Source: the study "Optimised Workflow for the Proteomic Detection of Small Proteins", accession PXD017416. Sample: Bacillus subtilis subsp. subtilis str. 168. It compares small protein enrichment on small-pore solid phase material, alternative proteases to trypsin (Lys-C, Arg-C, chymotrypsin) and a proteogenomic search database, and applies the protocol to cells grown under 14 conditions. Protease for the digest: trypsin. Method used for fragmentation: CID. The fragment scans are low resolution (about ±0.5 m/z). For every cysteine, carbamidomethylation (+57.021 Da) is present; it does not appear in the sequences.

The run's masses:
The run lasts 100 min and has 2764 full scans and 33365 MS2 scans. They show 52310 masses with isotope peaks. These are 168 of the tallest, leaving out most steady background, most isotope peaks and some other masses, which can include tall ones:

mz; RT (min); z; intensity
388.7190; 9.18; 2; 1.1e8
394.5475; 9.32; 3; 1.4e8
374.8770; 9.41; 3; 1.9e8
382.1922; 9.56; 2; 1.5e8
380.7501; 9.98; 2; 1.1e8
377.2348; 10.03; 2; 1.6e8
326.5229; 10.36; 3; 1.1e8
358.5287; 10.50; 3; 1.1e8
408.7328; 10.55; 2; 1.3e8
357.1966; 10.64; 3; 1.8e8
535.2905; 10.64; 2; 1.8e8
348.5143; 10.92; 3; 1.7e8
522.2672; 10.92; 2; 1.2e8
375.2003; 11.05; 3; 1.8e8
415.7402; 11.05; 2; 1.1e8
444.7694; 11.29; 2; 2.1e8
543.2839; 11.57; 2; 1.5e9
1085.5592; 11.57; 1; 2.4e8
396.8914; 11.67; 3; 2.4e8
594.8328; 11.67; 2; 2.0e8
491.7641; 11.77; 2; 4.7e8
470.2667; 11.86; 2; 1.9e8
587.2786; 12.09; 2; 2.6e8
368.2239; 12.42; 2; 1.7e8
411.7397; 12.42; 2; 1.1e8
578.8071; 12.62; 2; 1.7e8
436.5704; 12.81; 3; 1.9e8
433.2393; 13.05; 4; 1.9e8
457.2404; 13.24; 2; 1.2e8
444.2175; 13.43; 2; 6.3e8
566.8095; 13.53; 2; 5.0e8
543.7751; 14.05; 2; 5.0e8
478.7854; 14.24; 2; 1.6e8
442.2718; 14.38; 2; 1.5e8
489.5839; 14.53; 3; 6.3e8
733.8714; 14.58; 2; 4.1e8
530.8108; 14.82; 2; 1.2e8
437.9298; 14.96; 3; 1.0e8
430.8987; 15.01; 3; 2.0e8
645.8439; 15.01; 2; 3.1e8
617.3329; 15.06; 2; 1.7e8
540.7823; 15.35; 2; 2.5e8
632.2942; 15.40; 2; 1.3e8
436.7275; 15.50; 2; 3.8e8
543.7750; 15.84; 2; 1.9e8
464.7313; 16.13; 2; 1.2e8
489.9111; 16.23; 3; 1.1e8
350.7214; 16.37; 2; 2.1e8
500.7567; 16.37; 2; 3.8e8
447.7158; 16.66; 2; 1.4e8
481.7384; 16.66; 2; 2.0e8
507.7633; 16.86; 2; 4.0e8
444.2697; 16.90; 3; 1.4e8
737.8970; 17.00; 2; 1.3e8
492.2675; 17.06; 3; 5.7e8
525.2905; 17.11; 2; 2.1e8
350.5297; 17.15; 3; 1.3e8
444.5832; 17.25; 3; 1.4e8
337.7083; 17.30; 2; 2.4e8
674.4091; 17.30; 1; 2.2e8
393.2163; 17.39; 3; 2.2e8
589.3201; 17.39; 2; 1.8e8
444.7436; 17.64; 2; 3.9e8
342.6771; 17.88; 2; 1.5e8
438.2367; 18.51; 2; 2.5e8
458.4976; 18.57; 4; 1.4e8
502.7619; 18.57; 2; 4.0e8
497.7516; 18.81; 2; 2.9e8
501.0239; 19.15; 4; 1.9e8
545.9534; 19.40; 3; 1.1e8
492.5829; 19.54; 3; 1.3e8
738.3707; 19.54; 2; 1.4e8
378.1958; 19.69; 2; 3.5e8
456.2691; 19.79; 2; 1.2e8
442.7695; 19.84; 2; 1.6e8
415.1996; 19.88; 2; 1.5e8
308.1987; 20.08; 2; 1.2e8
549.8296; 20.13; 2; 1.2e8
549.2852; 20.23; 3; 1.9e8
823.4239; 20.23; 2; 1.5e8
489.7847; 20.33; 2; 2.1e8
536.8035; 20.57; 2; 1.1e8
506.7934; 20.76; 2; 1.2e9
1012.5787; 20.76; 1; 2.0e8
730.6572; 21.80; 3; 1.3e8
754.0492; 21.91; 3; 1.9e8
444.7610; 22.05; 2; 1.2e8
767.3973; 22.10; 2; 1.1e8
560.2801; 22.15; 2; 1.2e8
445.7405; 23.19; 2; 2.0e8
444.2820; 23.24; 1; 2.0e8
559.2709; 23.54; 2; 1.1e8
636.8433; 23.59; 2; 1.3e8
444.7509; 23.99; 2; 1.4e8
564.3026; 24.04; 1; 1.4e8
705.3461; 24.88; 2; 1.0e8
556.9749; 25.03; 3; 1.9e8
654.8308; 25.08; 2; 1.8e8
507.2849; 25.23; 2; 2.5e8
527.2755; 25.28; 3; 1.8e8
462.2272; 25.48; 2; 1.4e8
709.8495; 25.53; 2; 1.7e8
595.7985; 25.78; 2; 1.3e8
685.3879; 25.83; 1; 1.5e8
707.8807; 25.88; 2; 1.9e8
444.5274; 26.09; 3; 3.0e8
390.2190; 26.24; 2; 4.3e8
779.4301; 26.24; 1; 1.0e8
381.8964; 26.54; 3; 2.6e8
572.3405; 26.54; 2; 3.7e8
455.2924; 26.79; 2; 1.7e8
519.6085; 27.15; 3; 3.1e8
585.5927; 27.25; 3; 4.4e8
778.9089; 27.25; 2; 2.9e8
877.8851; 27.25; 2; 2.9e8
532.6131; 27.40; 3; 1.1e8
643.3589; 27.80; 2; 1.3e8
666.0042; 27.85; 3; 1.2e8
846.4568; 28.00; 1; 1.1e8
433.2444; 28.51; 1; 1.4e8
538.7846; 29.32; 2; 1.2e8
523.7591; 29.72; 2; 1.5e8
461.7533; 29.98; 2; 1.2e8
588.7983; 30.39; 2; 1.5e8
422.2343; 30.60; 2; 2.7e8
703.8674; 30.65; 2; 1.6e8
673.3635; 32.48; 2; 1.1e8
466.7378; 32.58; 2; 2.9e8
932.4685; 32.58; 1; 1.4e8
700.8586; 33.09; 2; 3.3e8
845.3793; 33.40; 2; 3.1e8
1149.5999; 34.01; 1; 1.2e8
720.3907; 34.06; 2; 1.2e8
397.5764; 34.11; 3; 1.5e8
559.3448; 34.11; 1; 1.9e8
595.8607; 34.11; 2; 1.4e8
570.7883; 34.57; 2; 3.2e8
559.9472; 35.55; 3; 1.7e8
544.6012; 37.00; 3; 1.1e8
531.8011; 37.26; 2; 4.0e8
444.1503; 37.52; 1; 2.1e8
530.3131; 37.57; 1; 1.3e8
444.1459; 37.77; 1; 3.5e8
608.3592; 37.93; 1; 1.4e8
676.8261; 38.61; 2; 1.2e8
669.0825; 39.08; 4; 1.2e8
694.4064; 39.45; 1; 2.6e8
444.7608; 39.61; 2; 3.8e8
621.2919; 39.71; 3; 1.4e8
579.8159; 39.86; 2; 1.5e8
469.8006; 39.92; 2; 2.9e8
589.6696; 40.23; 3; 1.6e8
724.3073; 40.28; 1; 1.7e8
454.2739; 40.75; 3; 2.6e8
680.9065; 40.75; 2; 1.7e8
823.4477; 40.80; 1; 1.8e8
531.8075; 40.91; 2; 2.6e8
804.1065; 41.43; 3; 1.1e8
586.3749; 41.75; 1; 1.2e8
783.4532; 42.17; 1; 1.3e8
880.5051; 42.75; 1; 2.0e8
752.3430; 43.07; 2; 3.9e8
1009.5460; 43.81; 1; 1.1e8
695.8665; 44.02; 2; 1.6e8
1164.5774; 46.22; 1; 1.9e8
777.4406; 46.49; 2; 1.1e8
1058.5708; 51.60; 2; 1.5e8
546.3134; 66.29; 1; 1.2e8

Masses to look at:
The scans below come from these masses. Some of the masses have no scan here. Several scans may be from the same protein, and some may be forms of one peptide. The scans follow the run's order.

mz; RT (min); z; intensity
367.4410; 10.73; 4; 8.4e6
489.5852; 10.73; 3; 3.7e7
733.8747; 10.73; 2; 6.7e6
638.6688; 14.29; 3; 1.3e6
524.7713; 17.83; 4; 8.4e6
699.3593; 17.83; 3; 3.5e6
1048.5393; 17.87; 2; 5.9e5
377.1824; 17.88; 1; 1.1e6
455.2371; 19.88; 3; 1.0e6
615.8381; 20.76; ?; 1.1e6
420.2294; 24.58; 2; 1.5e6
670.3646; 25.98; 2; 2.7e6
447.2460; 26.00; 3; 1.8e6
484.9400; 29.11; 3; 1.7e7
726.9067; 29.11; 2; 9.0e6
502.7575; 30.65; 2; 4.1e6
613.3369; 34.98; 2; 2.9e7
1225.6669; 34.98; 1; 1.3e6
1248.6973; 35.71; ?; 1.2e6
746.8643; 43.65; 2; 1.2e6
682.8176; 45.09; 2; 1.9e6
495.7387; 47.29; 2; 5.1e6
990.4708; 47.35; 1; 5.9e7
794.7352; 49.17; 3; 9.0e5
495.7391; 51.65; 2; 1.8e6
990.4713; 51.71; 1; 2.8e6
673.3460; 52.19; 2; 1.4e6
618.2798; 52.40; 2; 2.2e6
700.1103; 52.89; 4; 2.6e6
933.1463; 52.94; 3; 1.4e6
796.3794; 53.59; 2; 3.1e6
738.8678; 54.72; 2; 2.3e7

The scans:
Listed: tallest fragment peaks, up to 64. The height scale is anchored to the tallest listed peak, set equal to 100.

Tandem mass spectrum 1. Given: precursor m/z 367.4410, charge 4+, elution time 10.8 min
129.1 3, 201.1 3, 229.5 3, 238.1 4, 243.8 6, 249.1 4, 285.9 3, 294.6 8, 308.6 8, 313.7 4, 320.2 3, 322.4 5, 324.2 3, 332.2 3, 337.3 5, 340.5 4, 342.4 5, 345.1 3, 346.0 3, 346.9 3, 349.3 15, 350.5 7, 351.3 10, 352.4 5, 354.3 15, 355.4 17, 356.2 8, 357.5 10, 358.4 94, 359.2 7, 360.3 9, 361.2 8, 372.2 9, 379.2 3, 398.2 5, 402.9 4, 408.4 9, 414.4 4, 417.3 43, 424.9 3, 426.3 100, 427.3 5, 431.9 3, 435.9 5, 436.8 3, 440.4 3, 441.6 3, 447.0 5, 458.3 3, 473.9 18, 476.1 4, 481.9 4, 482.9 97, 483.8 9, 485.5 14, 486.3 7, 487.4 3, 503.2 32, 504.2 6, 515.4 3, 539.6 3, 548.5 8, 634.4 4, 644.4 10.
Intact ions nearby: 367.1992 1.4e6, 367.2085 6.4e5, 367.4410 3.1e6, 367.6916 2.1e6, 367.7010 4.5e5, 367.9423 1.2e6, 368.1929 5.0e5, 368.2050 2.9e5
Suggested sequence: KDQMIEHTISHK
ID confidence: very strong
Peak labels: 308.6 [b5++]; 372.2 [b3]; 417.3 [y7-H2O++]; 426.3 [y7++]; 473.9 [y8-H2O++]; 482.9 [y8++]; 503.2 [b4]; 504.2 [b4 isotope]

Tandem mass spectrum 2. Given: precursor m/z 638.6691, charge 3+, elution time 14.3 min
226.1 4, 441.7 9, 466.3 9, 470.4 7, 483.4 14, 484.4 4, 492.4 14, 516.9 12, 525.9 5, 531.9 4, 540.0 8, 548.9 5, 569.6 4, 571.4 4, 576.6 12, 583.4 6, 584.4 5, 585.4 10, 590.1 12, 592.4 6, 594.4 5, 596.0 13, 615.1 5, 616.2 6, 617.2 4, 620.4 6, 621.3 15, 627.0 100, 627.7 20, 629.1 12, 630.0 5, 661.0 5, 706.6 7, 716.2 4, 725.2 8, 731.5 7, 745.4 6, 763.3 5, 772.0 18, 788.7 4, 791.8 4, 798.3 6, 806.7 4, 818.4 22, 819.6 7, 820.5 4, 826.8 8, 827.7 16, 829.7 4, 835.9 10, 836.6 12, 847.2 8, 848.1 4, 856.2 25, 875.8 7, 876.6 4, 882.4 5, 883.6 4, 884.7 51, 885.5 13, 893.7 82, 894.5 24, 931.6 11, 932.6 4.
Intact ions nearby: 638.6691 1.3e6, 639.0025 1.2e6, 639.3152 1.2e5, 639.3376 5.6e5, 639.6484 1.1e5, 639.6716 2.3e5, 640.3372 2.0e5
Suggested sequence: KDQMIEHTISHKYVGK
ID confidence: very strong
Peak labels: 226.1 [b2-H2O]; 441.7 [b7++]; 466.3 [y4 or y8++]; 483.4 [b8-H2O++]; 492.4 [b8++]; 516.9 [y9++]; 540.0 [b9-H2O++]; 548.9 [b9++]; 576.6 [y10-H2O++ or y5-H2O]; 585.4 [y10++]; 590.1 [b15+++ or y15-H2O+++]; 592.4 [b10++]; 594.4 [y5]; 616.2 [b5]; 661.0 [b11++]; 706.6 [y12++]; 725.2 [b12++]; 731.5 [y6]; 745.4 [b6]; 772.0 [y13++]; 818.4 [y7]; 819.6 [y7 isotope]; 835.9 [y14++]; 847.2 [b14-H2O++]; 856.2 [b14++]; 882.4 [b7]; 884.7 [b15++]; 893.7 [y15++]; 931.6 [y8]; 932.6 [y8 isotope]

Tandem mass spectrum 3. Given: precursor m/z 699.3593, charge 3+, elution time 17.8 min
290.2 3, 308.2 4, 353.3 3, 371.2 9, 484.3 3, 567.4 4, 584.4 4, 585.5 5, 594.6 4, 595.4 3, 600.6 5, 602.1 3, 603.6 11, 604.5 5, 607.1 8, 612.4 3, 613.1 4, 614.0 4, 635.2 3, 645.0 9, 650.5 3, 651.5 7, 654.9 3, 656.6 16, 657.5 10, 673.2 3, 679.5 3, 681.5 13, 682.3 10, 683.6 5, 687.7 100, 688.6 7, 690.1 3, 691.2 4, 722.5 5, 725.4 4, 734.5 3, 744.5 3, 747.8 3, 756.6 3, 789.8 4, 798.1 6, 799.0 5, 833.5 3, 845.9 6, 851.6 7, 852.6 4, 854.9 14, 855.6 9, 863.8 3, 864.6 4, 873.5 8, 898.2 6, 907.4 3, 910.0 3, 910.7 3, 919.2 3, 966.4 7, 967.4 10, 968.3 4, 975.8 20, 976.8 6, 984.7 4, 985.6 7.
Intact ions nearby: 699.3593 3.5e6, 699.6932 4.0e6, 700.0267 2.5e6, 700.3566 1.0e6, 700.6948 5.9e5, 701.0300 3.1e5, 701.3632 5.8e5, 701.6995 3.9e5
Suggested sequence: EMQIKKDQMIEHTISHK
ID confidence: very strong
Peak labels: 371.2 [y3]; 585.5 [y5]; 603.6 [y10-H2O++]; 656.6 [y16+++]; 687.7 [b11++]; 722.5 [y6]; 833.5 [y7-H2O]; 851.6 [y7]; 852.6 [y7 isotope]; 854.9 [y14++ or b14-H2O++]; 873.5 [b7]; 975.8 [b16++]

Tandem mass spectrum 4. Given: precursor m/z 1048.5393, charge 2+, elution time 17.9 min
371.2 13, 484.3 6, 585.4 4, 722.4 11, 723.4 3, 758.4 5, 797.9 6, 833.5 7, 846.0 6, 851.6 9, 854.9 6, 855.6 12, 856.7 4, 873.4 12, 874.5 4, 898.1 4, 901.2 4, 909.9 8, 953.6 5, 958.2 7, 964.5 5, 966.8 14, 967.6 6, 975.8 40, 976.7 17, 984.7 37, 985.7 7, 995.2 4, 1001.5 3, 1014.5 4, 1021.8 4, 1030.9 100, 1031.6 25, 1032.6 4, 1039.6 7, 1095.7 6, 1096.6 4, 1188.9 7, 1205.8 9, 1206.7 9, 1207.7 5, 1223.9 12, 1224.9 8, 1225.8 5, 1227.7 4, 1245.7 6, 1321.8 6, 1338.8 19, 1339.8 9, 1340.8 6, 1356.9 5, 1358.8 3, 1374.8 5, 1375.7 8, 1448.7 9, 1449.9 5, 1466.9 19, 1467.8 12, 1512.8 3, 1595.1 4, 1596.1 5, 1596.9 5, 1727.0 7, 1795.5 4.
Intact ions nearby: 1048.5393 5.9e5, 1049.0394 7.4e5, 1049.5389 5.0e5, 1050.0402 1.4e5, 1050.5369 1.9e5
The same neutral mass as scan 3, in a different charge state and at about the same time. Shared peaks include scan 3's b7, b16++, y5, y6 and y7.
Suggested sequence: EMQIKKDQMIEHTISHK
ID confidence: very strong
Peak labels: 371.2 [y3 or b3-H2O]; 585.4 [y5]; 722.4 [y6]; 723.4 [y6 isotope]; 758.4 [b6]; 833.5 [y7-H2O]; 851.6 [y7]; 855.6 [b7-H2O]; 873.4 [b7]; 874.5 [b7 isotope]; 909.9 [y15-H2O++]; 964.5 [y8]; 966.8 [b16-H2O++]; 975.8 [b16++]; 1001.5 [b8]; 1095.7 [y9]; 1096.6 [y9 isotope]; 1205.8 [y10-H2O]; 1206.7 [y10-NH3]; 1207.7 [y10-NH3 isotope]; 1223.9 [y10]; 1224.9 [y10 isotope]; 1227.7 [b10-H2O]; 1245.7 [b10]; 1321.8 [y11-NH3]; 1338.8 [y11]; 1339.8 [y11 isotope]; 1356.9 [b11-H2O]; 1374.8 [b11]; 1448.7 [y12-H2O]; 1466.9 [y12]; 1467.8 [y12 isotope]; 1596.1 [b13-NH3]

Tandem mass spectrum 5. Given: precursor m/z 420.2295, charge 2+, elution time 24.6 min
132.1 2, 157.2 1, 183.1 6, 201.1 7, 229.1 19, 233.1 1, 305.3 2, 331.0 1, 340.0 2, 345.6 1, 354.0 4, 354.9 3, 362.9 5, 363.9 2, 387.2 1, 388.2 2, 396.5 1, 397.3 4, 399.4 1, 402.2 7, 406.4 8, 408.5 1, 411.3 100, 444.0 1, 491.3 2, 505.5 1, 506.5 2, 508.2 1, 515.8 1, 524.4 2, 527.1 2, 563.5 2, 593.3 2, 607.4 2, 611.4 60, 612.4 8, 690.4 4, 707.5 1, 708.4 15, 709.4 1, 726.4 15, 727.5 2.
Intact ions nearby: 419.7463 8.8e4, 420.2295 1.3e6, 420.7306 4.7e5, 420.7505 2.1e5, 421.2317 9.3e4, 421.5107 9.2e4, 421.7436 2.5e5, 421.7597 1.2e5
Suggested sequence: LDSKYTL
ID confidence: very strong
Peak labels: 132.1 [y1]; 201.1 [a2]; 229.1 [b2]; 411.3 [precursor-H2O++]; 524.4 [y4]; 611.4 [y5]; 612.4 [y5 isotope]; 690.4 [b6-H2O]; 708.4 [b6]; 726.4 [y6]; 727.5 [y6 isotope]

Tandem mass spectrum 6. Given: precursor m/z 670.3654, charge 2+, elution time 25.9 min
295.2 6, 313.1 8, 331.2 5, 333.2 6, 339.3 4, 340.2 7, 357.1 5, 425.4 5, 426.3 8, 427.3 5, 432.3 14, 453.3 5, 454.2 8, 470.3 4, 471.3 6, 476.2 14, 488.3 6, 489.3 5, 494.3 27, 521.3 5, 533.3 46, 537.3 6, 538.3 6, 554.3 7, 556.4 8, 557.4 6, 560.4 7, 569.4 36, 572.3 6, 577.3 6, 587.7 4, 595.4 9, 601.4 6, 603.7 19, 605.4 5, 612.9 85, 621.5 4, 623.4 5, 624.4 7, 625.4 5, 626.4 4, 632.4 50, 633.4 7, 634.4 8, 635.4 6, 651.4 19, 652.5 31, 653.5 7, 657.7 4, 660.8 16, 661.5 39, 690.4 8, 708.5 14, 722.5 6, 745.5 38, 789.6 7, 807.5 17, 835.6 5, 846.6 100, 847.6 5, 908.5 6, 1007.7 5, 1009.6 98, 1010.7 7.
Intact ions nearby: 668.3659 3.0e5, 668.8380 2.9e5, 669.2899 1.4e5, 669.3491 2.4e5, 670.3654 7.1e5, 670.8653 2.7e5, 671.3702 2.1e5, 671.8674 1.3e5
Suggested sequence: DSKYTLVTVSAR
ID confidence: very strong
Peak labels: 313.1 [b3-H2O]; 331.2 [b3]; 333.2 [y3]; 432.3 [y4]; 476.2 [b4-H2O]; 494.3 [b4]; 533.3 [y5]; 569.4 [y10++]; 577.3 [b5-H2O]; 595.4 [b5]; 612.9 [y11++]; 632.4 [y6]; 633.4 [y6 isotope]; 661.5 [precursor-H2O++]; 690.4 [b6-H2O]; 708.5 [b6]; 745.5 [y7]; 807.5 [b7]; 846.6 [y8]; 847.6 [y8 isotope]; 908.5 [b8]; 1007.7 [b9]; 1009.6 [y9]; 1010.7 [y9 isotope]

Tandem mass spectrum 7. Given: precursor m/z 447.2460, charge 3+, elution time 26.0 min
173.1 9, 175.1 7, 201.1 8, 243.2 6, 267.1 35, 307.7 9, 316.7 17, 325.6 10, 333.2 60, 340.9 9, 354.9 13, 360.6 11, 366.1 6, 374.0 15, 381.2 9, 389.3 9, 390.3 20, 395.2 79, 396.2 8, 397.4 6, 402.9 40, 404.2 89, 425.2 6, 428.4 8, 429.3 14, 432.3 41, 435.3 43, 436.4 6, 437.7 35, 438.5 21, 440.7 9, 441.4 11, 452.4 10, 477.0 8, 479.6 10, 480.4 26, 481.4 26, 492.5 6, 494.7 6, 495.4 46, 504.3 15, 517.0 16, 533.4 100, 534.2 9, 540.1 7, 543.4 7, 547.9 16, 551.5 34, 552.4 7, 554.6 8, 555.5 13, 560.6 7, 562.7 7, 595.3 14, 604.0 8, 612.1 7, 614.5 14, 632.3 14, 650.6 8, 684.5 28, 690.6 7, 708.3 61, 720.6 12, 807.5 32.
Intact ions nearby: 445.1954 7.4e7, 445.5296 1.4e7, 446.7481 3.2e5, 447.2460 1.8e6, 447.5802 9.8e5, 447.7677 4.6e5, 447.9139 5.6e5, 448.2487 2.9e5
The same neutral mass as scan 6, at another charge and at about the same time. Shared peaks include that scan's b5, b6, b7, y3, y4, y5 and y6.
Suggested sequence: DSKYTLVTVSAR
ID confidence: very strong
Peak labels: 267.1 [y5++]; 316.7 [y6++]; 333.2 [y3]; 354.9 [b6++]; 395.2 [b7-H2O++]; 404.2 [b7++]; 432.3 [y4]; 441.4 [precursor-H2O+++]; 495.4 [b9-H2O++]; 504.3 [b9++]; 533.4 [y5]; 534.2 [y5 isotope]; 547.9 [b10++]; 595.3 [b5]; 604.0 [y11-H2O++]; 632.3 [y6]; 708.3 [b6]; 807.5 [b7]

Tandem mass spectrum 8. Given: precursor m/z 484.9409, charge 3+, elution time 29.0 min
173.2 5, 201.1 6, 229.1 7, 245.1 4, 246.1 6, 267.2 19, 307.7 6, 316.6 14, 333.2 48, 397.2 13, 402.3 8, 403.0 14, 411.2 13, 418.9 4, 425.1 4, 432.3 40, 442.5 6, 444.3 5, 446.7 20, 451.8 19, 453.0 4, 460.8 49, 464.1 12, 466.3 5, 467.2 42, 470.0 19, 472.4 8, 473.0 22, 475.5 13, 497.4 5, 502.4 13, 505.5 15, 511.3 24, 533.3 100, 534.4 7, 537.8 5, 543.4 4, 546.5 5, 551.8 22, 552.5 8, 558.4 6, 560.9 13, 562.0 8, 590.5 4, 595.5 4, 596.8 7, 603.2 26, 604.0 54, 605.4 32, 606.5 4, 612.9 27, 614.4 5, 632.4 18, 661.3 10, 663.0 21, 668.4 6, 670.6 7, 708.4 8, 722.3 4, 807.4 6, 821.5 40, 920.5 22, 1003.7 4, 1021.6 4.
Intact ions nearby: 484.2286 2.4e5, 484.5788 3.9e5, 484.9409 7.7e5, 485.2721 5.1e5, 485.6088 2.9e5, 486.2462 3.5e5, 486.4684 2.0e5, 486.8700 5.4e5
Relative to scan 6, this peptide measures about 113.08 Da heavier. The peaks in common include scan 6's y3, y4, y5, y6 and y11++. Shifted by that mass: that scan's b3 to 444.3 (b4 here), b5 to 708.4 (b6 here), b6 to 821.5 (b7 here), b7 to 920.5 (b8 here), b8 to 1021.6 (b9 here).
Suggested sequence: LDSKYTLVTVSAR
ID confidence: very strong
Peak labels: 201.1 [a2]; 246.1 [y2]; 267.2 [y5++]; 316.6 [y6++]; 333.2 [y3]; 411.2 [b7++]; 432.3 [y4]; 444.3 [b4]; 451.8 [b8-H2O++]; 460.8 [b8++]; 502.4 [b9-H2O++]; 505.5 [y9++]; 511.3 [b9++]; 533.3 [y5]; 534.4 [y5 isotope]; 551.8 [b10-H2O++]; 595.5 [b11-H2O++]; 604.0 [y11-H2O++ or b11++]; 612.9 [y11++]; 614.4 [y6-H2O]; 632.4 [y6]; 661.3 [y12-H2O++]; 670.6 [y12++]; 708.4 [b6]; 821.5 [b7]; 920.5 [b8]; 1021.6 [b9]

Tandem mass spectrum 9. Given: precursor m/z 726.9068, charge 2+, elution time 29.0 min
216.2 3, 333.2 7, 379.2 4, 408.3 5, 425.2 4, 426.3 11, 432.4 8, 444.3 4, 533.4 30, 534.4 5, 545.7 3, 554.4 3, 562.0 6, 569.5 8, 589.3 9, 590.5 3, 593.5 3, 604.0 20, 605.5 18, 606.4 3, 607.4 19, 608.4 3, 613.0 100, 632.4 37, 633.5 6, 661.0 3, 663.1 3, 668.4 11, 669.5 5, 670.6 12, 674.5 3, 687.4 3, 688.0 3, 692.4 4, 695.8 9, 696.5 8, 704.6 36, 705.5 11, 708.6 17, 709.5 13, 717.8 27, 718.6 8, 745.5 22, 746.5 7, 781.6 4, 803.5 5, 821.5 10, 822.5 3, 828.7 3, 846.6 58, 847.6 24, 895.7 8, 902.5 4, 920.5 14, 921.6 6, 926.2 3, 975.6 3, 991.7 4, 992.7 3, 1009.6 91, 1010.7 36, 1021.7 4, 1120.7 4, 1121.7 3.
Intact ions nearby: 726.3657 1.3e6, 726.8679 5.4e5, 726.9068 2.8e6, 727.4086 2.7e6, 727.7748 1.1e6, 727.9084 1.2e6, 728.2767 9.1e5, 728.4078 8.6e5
The same neutral mass as scan 8, in a different charge state and at about the same time. Recurring here: scan 8's b8, b9, y3, y4, y5, y6, y11++ and y12++.
Suggested sequence: LDSKYTLVTVSAR
ID confidence: very strong
Peak labels: 333.2 [y3]; 426.3 [b4-H2O]; 432.4 [y4]; 444.3 [b4]; 533.4 [y5]; 534.4 [y5 isotope]; 569.5 [y10++]; 589.3 [b5-H2O]; 604.0 [y11-H2O++]; 607.4 [b5]; 608.4 [b5 isotope]; 613.0 [y11++]; 632.4 [y6]; 633.5 [y6 isotope]; 670.6 [y12++]; 717.8 [precursor-H2O++]; 745.5 [y7]; 746.5 [y7 isotope]; 803.5 [b7-H2O]; 821.5 [b7]; 822.5 [b7 isotope]; 846.6 [y8]; 847.6 [y8 isotope]; 902.5 [b8-H2O]; 920.5 [b8]; 921.6 [b8 isotope]; 991.7 [y9-H2O]; 992.7 [y9-H2O isotope]; 1009.6 [y9]; 1010.7 [y9 isotope]; 1021.7 [b9]

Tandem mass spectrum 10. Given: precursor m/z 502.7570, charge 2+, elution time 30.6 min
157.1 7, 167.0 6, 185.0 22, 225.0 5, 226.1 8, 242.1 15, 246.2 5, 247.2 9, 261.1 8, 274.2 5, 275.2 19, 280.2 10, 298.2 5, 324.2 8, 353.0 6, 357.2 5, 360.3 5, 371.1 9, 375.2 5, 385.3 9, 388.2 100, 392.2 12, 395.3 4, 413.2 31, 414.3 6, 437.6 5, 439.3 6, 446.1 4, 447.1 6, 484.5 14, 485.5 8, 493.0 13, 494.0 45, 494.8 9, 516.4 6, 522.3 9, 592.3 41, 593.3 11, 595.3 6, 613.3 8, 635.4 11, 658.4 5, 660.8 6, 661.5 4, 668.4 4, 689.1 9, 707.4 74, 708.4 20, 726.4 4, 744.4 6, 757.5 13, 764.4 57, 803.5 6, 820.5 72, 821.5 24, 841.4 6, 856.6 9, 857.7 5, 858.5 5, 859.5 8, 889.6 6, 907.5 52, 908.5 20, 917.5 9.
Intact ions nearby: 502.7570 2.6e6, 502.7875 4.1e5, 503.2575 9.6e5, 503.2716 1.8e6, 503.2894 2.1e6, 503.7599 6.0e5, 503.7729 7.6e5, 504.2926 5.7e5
Suggested sequence: PSIDSLMNK
ID confidence: very strong
Peak labels: 157.1 [a2]; 167.0 [b2-H2O]; 185.0 [b2]; 261.1 [y2]; 280.2 [b3-H2O]; 298.2 [b3]; 375.2 [y3-NH3]; 392.2 [y3]; 395.3 [b4-H2O]; 413.2 [b4]; 414.3 [b4 isotope]; 494.0 [precursor-H2O++]; 592.3 [y5]; 593.3 [y5 isotope]; 595.3 [b6-H2O]; 613.3 [b6]; 707.4 [y6]; 708.4 [y6 isotope]; 726.4 [b7-H2O]; 744.4 [b7]; 820.5 [y7]; 821.5 [y7 isotope]; 841.4 [b8-NH3]; 907.5 [y8]; 908.5 [y8 isotope]

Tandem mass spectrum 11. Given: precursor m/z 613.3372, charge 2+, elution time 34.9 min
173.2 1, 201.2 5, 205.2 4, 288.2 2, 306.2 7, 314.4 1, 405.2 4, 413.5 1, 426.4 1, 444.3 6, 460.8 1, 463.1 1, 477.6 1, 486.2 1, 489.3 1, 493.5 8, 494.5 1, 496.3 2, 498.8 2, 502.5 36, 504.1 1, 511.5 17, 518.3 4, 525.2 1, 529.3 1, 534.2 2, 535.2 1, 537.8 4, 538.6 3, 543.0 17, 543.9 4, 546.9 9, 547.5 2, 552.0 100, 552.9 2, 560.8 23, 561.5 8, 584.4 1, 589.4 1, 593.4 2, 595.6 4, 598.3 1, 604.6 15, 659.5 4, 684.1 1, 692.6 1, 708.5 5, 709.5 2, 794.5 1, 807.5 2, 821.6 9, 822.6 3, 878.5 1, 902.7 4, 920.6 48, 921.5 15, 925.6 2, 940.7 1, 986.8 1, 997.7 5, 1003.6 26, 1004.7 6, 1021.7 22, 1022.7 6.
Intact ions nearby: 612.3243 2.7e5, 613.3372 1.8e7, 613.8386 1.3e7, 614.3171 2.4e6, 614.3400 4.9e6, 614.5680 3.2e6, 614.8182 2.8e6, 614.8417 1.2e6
Compared with scan 9, this peptide measures about 227.14 Da lighter. Shared peaks include scan 9's b4, b7, b8 and b9. Shifted by that mass: scan 9's y4 to 205.2 (y2 here), y5 to 306.2 (y3 here), y6 to 405.2 (y4 here), y7 to 518.3 (y5 here).
Suggested sequence: LDSKYTLVTVS
ID confidence: very strong
Peak labels: 201.2 [a2]; 205.2 [y2]; 306.2 [y3]; 405.2 [y4]; 444.3 [b4]; 502.5 [b9-H2O++]; 511.5 [b9++]; 518.3 [y5]; 552.0 [b10-H2O++]; 560.8 [b10++]; 604.6 [precursor-H2O++]; 708.5 [b6]; 709.5 [b6 isotope]; 821.6 [b7]; 822.6 [b7 isotope]; 902.7 [b8-H2O]; 920.6 [b8]; 921.5 [b8 isotope]; 997.7 [y9]; 1003.6 [b9-H2O]; 1021.7 [b9]; 1022.7 [b9 isotope]

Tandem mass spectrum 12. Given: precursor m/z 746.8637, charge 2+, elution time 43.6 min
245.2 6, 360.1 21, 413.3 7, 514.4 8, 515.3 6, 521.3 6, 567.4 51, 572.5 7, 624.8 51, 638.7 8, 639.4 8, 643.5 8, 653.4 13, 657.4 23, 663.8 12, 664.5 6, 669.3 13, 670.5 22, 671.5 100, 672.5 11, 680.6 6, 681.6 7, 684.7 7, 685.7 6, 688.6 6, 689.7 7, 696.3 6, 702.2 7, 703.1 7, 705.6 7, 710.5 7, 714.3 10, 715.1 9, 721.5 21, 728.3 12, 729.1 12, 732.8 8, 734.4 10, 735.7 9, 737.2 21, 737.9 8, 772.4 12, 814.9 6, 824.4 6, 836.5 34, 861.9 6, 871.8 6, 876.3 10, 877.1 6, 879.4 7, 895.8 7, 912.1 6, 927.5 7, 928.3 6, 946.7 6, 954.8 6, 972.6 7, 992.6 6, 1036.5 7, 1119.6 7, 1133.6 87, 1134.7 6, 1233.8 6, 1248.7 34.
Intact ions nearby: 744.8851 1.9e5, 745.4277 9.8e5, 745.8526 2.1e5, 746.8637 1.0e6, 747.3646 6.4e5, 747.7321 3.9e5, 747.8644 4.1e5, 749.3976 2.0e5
Suggested sequence: MLDPSIDSLM[+15.9949]NKL
ID confidence: very strong
Peak labels: 245.2 [b2]; 360.1 [b3]; 521.3 [y4]; 567.4 [y10++]; 624.8 [y11++]; 639.4 [b6-H2O]; 657.4 [b6]; 721.5 [y6]; 737.9 [precursor-H2O++]; 772.4 [b7]; 836.5 [y7]; 972.6 [b9]; 1036.5 [y9]; 1119.6 [b10]; 1133.6 [y10]; 1134.7 [y10 isotope]; 1233.8 [b11]; 1248.7 [y11]

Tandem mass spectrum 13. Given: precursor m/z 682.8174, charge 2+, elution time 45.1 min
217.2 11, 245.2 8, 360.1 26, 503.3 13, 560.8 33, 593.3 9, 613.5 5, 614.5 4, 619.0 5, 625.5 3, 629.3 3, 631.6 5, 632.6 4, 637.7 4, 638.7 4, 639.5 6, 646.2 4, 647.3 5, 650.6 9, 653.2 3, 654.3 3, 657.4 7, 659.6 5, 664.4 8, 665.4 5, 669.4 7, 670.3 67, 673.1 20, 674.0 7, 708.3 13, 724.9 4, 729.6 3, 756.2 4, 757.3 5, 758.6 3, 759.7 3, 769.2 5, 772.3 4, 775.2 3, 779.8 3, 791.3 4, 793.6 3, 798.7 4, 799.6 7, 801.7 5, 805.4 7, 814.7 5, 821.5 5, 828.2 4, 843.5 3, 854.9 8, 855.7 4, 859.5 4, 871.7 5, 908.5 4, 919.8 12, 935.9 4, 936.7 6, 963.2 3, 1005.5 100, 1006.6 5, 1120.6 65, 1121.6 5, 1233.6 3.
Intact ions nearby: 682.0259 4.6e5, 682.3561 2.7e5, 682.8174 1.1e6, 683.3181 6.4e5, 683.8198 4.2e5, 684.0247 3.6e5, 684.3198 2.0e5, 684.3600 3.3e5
Relative to scan 12, the neutral mass is about 128.09 Da lighter. Shared peaks include that scan's b3, b6 and b7. Shifted by that mass, divided by the ion's charge: scan 12's y6 to 593.3 (y5 here), y7 to 708.3 (y6 here), y9 to 908.5 (y8 here), y10 to 1005.5 (y9 here), y10++ to 503.3 (y9++ here).
Suggested sequence: MLDPSIDSLMN[+0.9840]K
ID confidence: strong
Peak labels: 217.2 [a2]; 360.1 [b3]; 503.3 [y9++]; 560.8 [y10++]; 593.3 [y5]; 657.4 [b6]; 708.3 [y6]; 772.3 [b7]; 821.5 [y7]; 859.5 [b8]; 908.5 [y8]; 1005.5 [y9]; 1006.6 [y9 isotope]; 1120.6 [y10]; 1121.6 [y10 isotope]; 1233.6 [y11]

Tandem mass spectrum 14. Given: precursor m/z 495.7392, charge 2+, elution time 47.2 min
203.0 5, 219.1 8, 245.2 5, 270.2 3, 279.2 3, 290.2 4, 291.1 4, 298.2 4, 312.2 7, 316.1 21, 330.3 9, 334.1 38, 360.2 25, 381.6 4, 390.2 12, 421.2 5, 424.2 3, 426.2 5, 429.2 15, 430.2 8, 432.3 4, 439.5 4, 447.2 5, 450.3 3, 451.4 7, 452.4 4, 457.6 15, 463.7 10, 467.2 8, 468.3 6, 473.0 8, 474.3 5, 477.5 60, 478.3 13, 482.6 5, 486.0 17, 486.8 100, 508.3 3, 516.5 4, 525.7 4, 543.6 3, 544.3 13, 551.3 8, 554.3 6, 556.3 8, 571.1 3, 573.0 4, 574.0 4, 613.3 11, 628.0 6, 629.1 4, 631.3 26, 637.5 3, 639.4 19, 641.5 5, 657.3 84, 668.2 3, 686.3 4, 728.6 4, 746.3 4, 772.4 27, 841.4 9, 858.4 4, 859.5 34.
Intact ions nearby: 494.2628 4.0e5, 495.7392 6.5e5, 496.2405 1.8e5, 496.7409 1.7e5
Compared with scan 13, this peptide measures about 374.16 Da lighter. The peaks in common include that scan's b3, b6 and b7. Moved by the same mass: that scan's y5 to 219.1 (y2 here), y6 to 334.1 (y3 here), y7 to 447.2 (y4 here), y9 to 631.3 (y6 here), y10 to 746.3 (y7 here).
Suggested sequence: MLDPSIDSL
ID confidence: very strong
Peak labels: 219.1 [y2]; 245.2 [b2]; 316.1 [y3-H2O]; 334.1 [y3]; 360.2 [b3]; 429.2 [y4-H2O or a4]; 447.2 [y4]; 486.8 [precursor-H2O++]; 544.3 [b5]; 613.3 [y6-H2O]; 631.3 [y6]; 639.4 [b6-H2O]; 657.3 [b6]; 746.3 [y7]; 772.4 [b7]; 841.4 [b8-H2O or y8-H2O]; 859.5 [y8]

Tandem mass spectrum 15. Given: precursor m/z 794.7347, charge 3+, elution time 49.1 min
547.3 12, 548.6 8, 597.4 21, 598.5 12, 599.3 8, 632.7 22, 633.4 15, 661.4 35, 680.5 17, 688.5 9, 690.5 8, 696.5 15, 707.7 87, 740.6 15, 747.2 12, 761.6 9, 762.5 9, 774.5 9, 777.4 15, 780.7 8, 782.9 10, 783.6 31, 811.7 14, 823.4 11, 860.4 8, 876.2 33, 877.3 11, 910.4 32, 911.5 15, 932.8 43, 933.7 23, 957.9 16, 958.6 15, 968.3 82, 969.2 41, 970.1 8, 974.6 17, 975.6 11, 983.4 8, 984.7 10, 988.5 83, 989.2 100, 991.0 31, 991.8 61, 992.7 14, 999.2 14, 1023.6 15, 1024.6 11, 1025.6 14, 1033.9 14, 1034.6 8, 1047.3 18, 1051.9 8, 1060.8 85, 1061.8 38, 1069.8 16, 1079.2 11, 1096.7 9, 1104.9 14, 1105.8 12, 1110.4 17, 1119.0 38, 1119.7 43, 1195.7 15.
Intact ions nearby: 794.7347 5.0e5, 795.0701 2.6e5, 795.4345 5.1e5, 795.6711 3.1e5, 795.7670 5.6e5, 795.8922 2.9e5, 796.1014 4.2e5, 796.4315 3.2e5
Suggested sequence: YVGKALEEIDAGLLSFEKEDR
ID confidence: very strong
Peak labels: 547.3 [y4]; 632.7 [b6]; 680.5 [b13++]; 690.5 [y12++]; 707.7 [y19+++]; 747.2 [y13++]; 761.6 [b7]; 780.7 [b15++]; 811.7 [y14++]; 876.2 [y15++]; 932.8 [y16++]; 968.3 [y17++]; 1023.6 [y8]; 1024.6 [y8 isotope]; 1047.3 [b19++]; 1060.8 [y19++]; 1104.9 [b20++]; 1110.4 [y20++]

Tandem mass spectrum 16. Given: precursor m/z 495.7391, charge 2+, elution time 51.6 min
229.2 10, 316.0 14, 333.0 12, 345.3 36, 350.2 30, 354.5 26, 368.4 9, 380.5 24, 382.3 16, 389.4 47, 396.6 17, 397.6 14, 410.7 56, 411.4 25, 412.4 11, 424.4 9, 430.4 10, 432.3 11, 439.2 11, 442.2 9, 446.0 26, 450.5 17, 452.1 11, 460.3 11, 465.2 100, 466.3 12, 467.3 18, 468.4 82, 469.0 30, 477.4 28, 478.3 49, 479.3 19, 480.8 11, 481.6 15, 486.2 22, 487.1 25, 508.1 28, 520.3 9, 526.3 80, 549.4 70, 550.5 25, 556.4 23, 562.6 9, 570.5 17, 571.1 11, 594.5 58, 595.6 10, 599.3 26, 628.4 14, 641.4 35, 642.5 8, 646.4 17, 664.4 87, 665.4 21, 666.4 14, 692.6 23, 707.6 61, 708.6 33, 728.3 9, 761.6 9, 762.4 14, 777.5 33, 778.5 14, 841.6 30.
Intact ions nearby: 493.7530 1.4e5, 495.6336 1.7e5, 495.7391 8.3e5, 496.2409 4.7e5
Suggested sequence: LDPSIDSLM
ID confidence: very strong
Peak labels: 229.2 [b2]; 350.2 [y3]; 465.2 [y4]; 466.3 [y4 isotope]; 526.3 [b5]; 641.4 [b6]; 642.5 [b6 isotope]; 728.3 [b7]; 762.4 [y7]; 841.6 [b8]

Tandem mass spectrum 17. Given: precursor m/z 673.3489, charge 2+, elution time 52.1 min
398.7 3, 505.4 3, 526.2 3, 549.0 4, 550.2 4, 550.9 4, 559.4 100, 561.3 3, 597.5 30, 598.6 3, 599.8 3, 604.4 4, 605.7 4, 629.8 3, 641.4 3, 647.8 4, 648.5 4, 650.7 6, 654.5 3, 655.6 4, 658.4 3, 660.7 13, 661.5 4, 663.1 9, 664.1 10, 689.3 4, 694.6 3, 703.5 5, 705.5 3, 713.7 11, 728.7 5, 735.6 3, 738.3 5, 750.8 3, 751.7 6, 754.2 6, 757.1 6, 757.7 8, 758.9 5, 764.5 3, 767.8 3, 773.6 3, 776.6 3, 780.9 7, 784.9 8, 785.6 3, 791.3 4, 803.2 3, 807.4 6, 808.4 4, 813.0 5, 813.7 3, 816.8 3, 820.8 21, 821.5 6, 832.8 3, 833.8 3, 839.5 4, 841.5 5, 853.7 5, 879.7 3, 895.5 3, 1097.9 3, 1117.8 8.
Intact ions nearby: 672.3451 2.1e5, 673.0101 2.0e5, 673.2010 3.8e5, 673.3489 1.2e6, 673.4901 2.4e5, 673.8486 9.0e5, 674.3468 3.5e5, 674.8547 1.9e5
Suggested sequence: LDPSIDSLMNKL
ID confidence: very weak
Peak labels: 505.4 [y4]; 559.4 [y10++]; 641.4 [b6]; 664.1 [precursor-H2O++]; 705.5 [y6]; 728.7 [b7]; 820.8 [y7]; 841.5 [b8]; 1117.8 [y10]

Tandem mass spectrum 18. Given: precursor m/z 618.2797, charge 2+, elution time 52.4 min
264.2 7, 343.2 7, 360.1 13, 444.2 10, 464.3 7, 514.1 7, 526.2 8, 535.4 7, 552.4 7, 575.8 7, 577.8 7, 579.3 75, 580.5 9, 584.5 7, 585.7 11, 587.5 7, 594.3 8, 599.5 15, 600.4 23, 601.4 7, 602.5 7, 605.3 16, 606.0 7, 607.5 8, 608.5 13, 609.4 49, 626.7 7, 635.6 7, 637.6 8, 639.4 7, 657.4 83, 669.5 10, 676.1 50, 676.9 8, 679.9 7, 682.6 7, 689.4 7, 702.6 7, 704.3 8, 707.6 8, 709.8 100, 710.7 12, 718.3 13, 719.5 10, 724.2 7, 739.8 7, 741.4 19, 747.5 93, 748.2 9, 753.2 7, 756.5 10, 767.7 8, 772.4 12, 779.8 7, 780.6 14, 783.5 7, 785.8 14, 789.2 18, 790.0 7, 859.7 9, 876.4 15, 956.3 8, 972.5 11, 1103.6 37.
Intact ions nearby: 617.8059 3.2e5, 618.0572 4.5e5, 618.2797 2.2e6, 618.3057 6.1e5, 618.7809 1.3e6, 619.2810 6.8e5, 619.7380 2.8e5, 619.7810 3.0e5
Compared with scan 14, the neutral mass is about 245.08 Da heavier. The peaks in common include scan 14's b3, b6 and b7. Shifted by that mass: scan 14's y2 to 464.3 (y4 here), y3 to 579.3 (y5 here), y6 to 876.4 (y8 here).
Suggested sequence: MLDPSIDSLMN
ID confidence: very strong
Peak labels: 264.2 [y2]; 343.2 [b3-NH3]; 360.1 [b3]; 464.3 [y4]; 526.2 [b5-H2O]; 579.3 [y5]; 609.4 [precursor-H2O++]; 639.4 [b6-H2O]; 657.4 [b6]; 772.4 [b7]; 876.4 [y8]; 972.5 [b9]; 1103.6 [b10]

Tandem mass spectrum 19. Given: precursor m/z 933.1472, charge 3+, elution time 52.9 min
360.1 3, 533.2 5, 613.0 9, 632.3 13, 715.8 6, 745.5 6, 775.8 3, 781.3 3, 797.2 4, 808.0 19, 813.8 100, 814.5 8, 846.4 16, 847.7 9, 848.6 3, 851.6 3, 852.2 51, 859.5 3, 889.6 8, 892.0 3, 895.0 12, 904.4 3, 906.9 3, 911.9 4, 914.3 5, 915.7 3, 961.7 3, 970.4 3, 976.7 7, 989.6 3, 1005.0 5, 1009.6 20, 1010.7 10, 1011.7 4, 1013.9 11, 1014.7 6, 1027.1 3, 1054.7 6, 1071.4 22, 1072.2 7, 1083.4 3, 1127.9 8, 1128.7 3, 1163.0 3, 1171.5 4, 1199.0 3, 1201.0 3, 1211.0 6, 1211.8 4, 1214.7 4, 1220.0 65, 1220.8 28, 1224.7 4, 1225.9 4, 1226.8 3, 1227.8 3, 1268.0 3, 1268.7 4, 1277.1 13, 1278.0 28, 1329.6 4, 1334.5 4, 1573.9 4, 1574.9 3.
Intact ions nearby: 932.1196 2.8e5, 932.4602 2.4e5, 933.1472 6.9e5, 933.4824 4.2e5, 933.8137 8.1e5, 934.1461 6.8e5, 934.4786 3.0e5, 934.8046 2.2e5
Relative to scan 8, this peptide measures about 1344.62 Da heavier. Shared peaks include that scan's y5, y6 and y11++.
Suggested sequence: MLDPSIDSLMNKLDSKYTLVTVSAR
ID confidence: very strong
Peak labels: 360.1 [b3]; 533.2 [y5]; 613.0 [y11++]; 632.3 [y6]; 745.5 [y7]; 813.8 [y22+++]; 846.4 [y8]; 852.2 [y23+++]; 859.5 [b8]; 889.6 [y24+++]; 895.0 [b16++]; 976.7 [b17++]; 1009.6 [y9]; 1010.7 [y9 isotope]; 1013.9 [y18++]; 1027.1 [b18++]; 1071.4 [y19++]; 1127.9 [y20++]; 1220.0 [y22++]; 1224.7 [y11]; 1277.1 [y23++ or b23++]; 1573.9 [b14]; 1574.9 [b14 isotope]

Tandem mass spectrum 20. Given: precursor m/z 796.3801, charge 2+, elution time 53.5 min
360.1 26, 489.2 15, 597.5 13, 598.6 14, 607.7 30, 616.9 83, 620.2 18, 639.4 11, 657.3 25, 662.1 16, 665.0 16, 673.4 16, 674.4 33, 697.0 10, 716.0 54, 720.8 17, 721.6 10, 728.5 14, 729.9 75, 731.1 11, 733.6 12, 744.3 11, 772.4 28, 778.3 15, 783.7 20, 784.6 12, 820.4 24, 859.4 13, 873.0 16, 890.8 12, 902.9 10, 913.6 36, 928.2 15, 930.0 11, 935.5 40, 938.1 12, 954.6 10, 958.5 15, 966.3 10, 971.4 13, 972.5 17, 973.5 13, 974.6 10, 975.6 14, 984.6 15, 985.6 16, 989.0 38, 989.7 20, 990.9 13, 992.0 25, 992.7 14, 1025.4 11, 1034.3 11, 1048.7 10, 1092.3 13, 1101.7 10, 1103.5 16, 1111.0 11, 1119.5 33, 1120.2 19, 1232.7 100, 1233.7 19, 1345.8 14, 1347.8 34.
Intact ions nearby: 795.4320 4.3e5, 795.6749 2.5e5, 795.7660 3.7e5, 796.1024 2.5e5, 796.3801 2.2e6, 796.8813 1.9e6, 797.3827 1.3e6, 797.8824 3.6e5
Compared with scan 18, this peptide measures about 356.20 Da heavier. The peaks in common include that scan's b3, b6, b7, b9 and b10. Moved by the same mass: scan 18's y2 to 620.2 (y5 here), y4 to 820.4 (y7 here), y5 to 935.5 (y8 here), y8 to 1232.7 (y11 here).
Suggested sequence: MLDPSIDSLMNKLD
ID confidence: very strong
Peak labels: 360.1 [b3]; 489.2 [y4]; 616.9 [y11++]; 620.2 [y5]; 639.4 [b6-H2O]; 657.3 [b6]; 674.4 [y12++]; 729.9 [b13++]; 744.3 [a7]; 772.4 [b7]; 820.4 [y7]; 859.4 [b8]; 935.5 [y8]; 972.5 [b9]; 973.5 [b9 isotope]; 1103.5 [b10]; 1232.7 [y11]; 1233.7 [y11 isotope]; 1345.8 [b12]; 1347.8 [y12]

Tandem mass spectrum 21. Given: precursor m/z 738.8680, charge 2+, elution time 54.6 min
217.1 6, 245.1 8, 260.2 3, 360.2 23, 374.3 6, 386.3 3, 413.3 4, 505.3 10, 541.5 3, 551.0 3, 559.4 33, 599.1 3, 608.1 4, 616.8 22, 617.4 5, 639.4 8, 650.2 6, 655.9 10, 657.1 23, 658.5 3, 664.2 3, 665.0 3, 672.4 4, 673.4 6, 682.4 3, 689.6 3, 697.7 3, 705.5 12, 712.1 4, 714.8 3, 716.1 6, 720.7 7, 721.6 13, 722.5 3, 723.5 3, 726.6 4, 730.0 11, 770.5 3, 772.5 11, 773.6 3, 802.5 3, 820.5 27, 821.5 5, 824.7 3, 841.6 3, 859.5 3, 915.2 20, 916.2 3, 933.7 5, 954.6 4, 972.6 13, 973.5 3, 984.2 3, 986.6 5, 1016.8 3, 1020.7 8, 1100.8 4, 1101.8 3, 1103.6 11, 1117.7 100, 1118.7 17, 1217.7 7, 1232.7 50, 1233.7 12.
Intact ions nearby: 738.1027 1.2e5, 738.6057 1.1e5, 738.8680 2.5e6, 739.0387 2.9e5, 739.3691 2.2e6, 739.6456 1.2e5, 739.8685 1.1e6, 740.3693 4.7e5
Relative to scan 12, this peptide measures about 15.99 Da lighter. Shared peaks include scan 12's b2, b3, b7 and b9. Shifted by that mass: scan 12's b10 to 1103.6, b11 to 1217.7, y4 to 505.3, y6 to 705.5, y7 to 820.5.
Suggested sequence: MLDPSIDSLMNKL
ID confidence: very strong
Peak labels: 217.1 [a2]; 245.1 [b2]; 260.2 [y2]; 360.2 [b3]; 374.3 [y3]; 505.3 [y4]; 559.4 [y10++]; 616.8 [y11++]; 639.4 [b6-H2O]; 705.5 [y6]; 730.0 [precursor-H2O++]; 772.5 [b7]; 773.6 [b7 isotope]; 802.5 [y7-H2O]; 820.5 [y7]; 821.5 [y7 isotope]; 841.6 [b8-H2O]; 859.5 [b8]; 933.7 [y8]; 954.6 [b9-H2O]; 972.6 [b9]; 973.5 [b9 isotope]; 1020.7 [y9]; 1103.6 [b10]; 1117.7 [y10]; 1118.7 [y10 isotope]; 1217.7 [b11]; 1232.7 [y11]; 1233.7 [y11 isotope]

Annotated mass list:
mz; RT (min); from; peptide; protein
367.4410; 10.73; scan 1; KDQMIEHTISHK; rpoZ
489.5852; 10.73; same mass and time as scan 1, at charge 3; KDQMIEHTISHK; rpoZ
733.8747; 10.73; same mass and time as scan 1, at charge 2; KDQMIEHTISHK; rpoZ
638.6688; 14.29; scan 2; KDQMIEHTISHKYVGK; rpoZ
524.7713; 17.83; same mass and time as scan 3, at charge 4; EMQIKKDQMIEHTISHK; rpoZ
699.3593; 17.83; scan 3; EMQIKKDQMIEHTISHK; rpoZ
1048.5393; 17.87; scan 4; EMQIKKDQMIEHTISHK; rpoZ
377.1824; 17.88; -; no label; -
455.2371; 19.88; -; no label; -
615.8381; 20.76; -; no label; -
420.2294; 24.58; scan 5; LDSKYTL; rpoZ
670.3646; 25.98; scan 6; DSKYTLVTVSAR; rpoZ
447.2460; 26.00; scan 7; DSKYTLVTVSAR; rpoZ
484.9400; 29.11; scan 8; LDSKYTLVTVSAR; rpoZ
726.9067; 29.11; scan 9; LDSKYTLVTVSAR; rpoZ
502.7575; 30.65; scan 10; PSIDSLMNK; rpoZ
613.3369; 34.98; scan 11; LDSKYTLVTVS; rpoZ
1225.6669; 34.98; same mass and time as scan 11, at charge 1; LDSKYTLVTVS; rpoZ
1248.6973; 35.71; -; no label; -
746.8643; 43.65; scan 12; MLDPSIDSLM[+15.9949]NKL; rpoZ
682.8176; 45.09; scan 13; MLDPSIDSLMN[+0.9840]K; rpoZ
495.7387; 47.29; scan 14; MLDPSIDSL; rpoZ
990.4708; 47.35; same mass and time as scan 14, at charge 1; MLDPSIDSL; rpoZ
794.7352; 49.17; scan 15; YVGKALEEIDAGLLSFEKEDR; rpoZ
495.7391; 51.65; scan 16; LDPSIDSLM; rpoZ
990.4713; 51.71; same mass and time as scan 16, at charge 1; LDPSIDSLM; rpoZ
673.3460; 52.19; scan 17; LDPSIDSLMNKL (only a guess); rpoZ, if the peptide is right
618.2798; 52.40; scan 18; MLDPSIDSLMN; rpoZ
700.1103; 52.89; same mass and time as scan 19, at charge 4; MLDPSIDSLMNKLDSKYTLVTVSAR; rpoZ
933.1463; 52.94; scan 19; MLDPSIDSLMNKLDSKYTLVTVSAR; rpoZ
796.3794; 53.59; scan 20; MLDPSIDSLMNKLD; rpoZ
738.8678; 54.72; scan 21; MLDPSIDSLMNKL; rpoZ

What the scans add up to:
- Scans 1, 2, 3, 4, 5, 6, 7, 8, 9, 10, 11, 12, 13, 14, 15, 16, 18, 19, 20 and 21: 16 peptides of DNA-directed RNA polymerase subunit omega (rpoZ, O35011). These scans cover residues 1-25 and 29-66 of its 67 residues. Scan 17 may belong here too.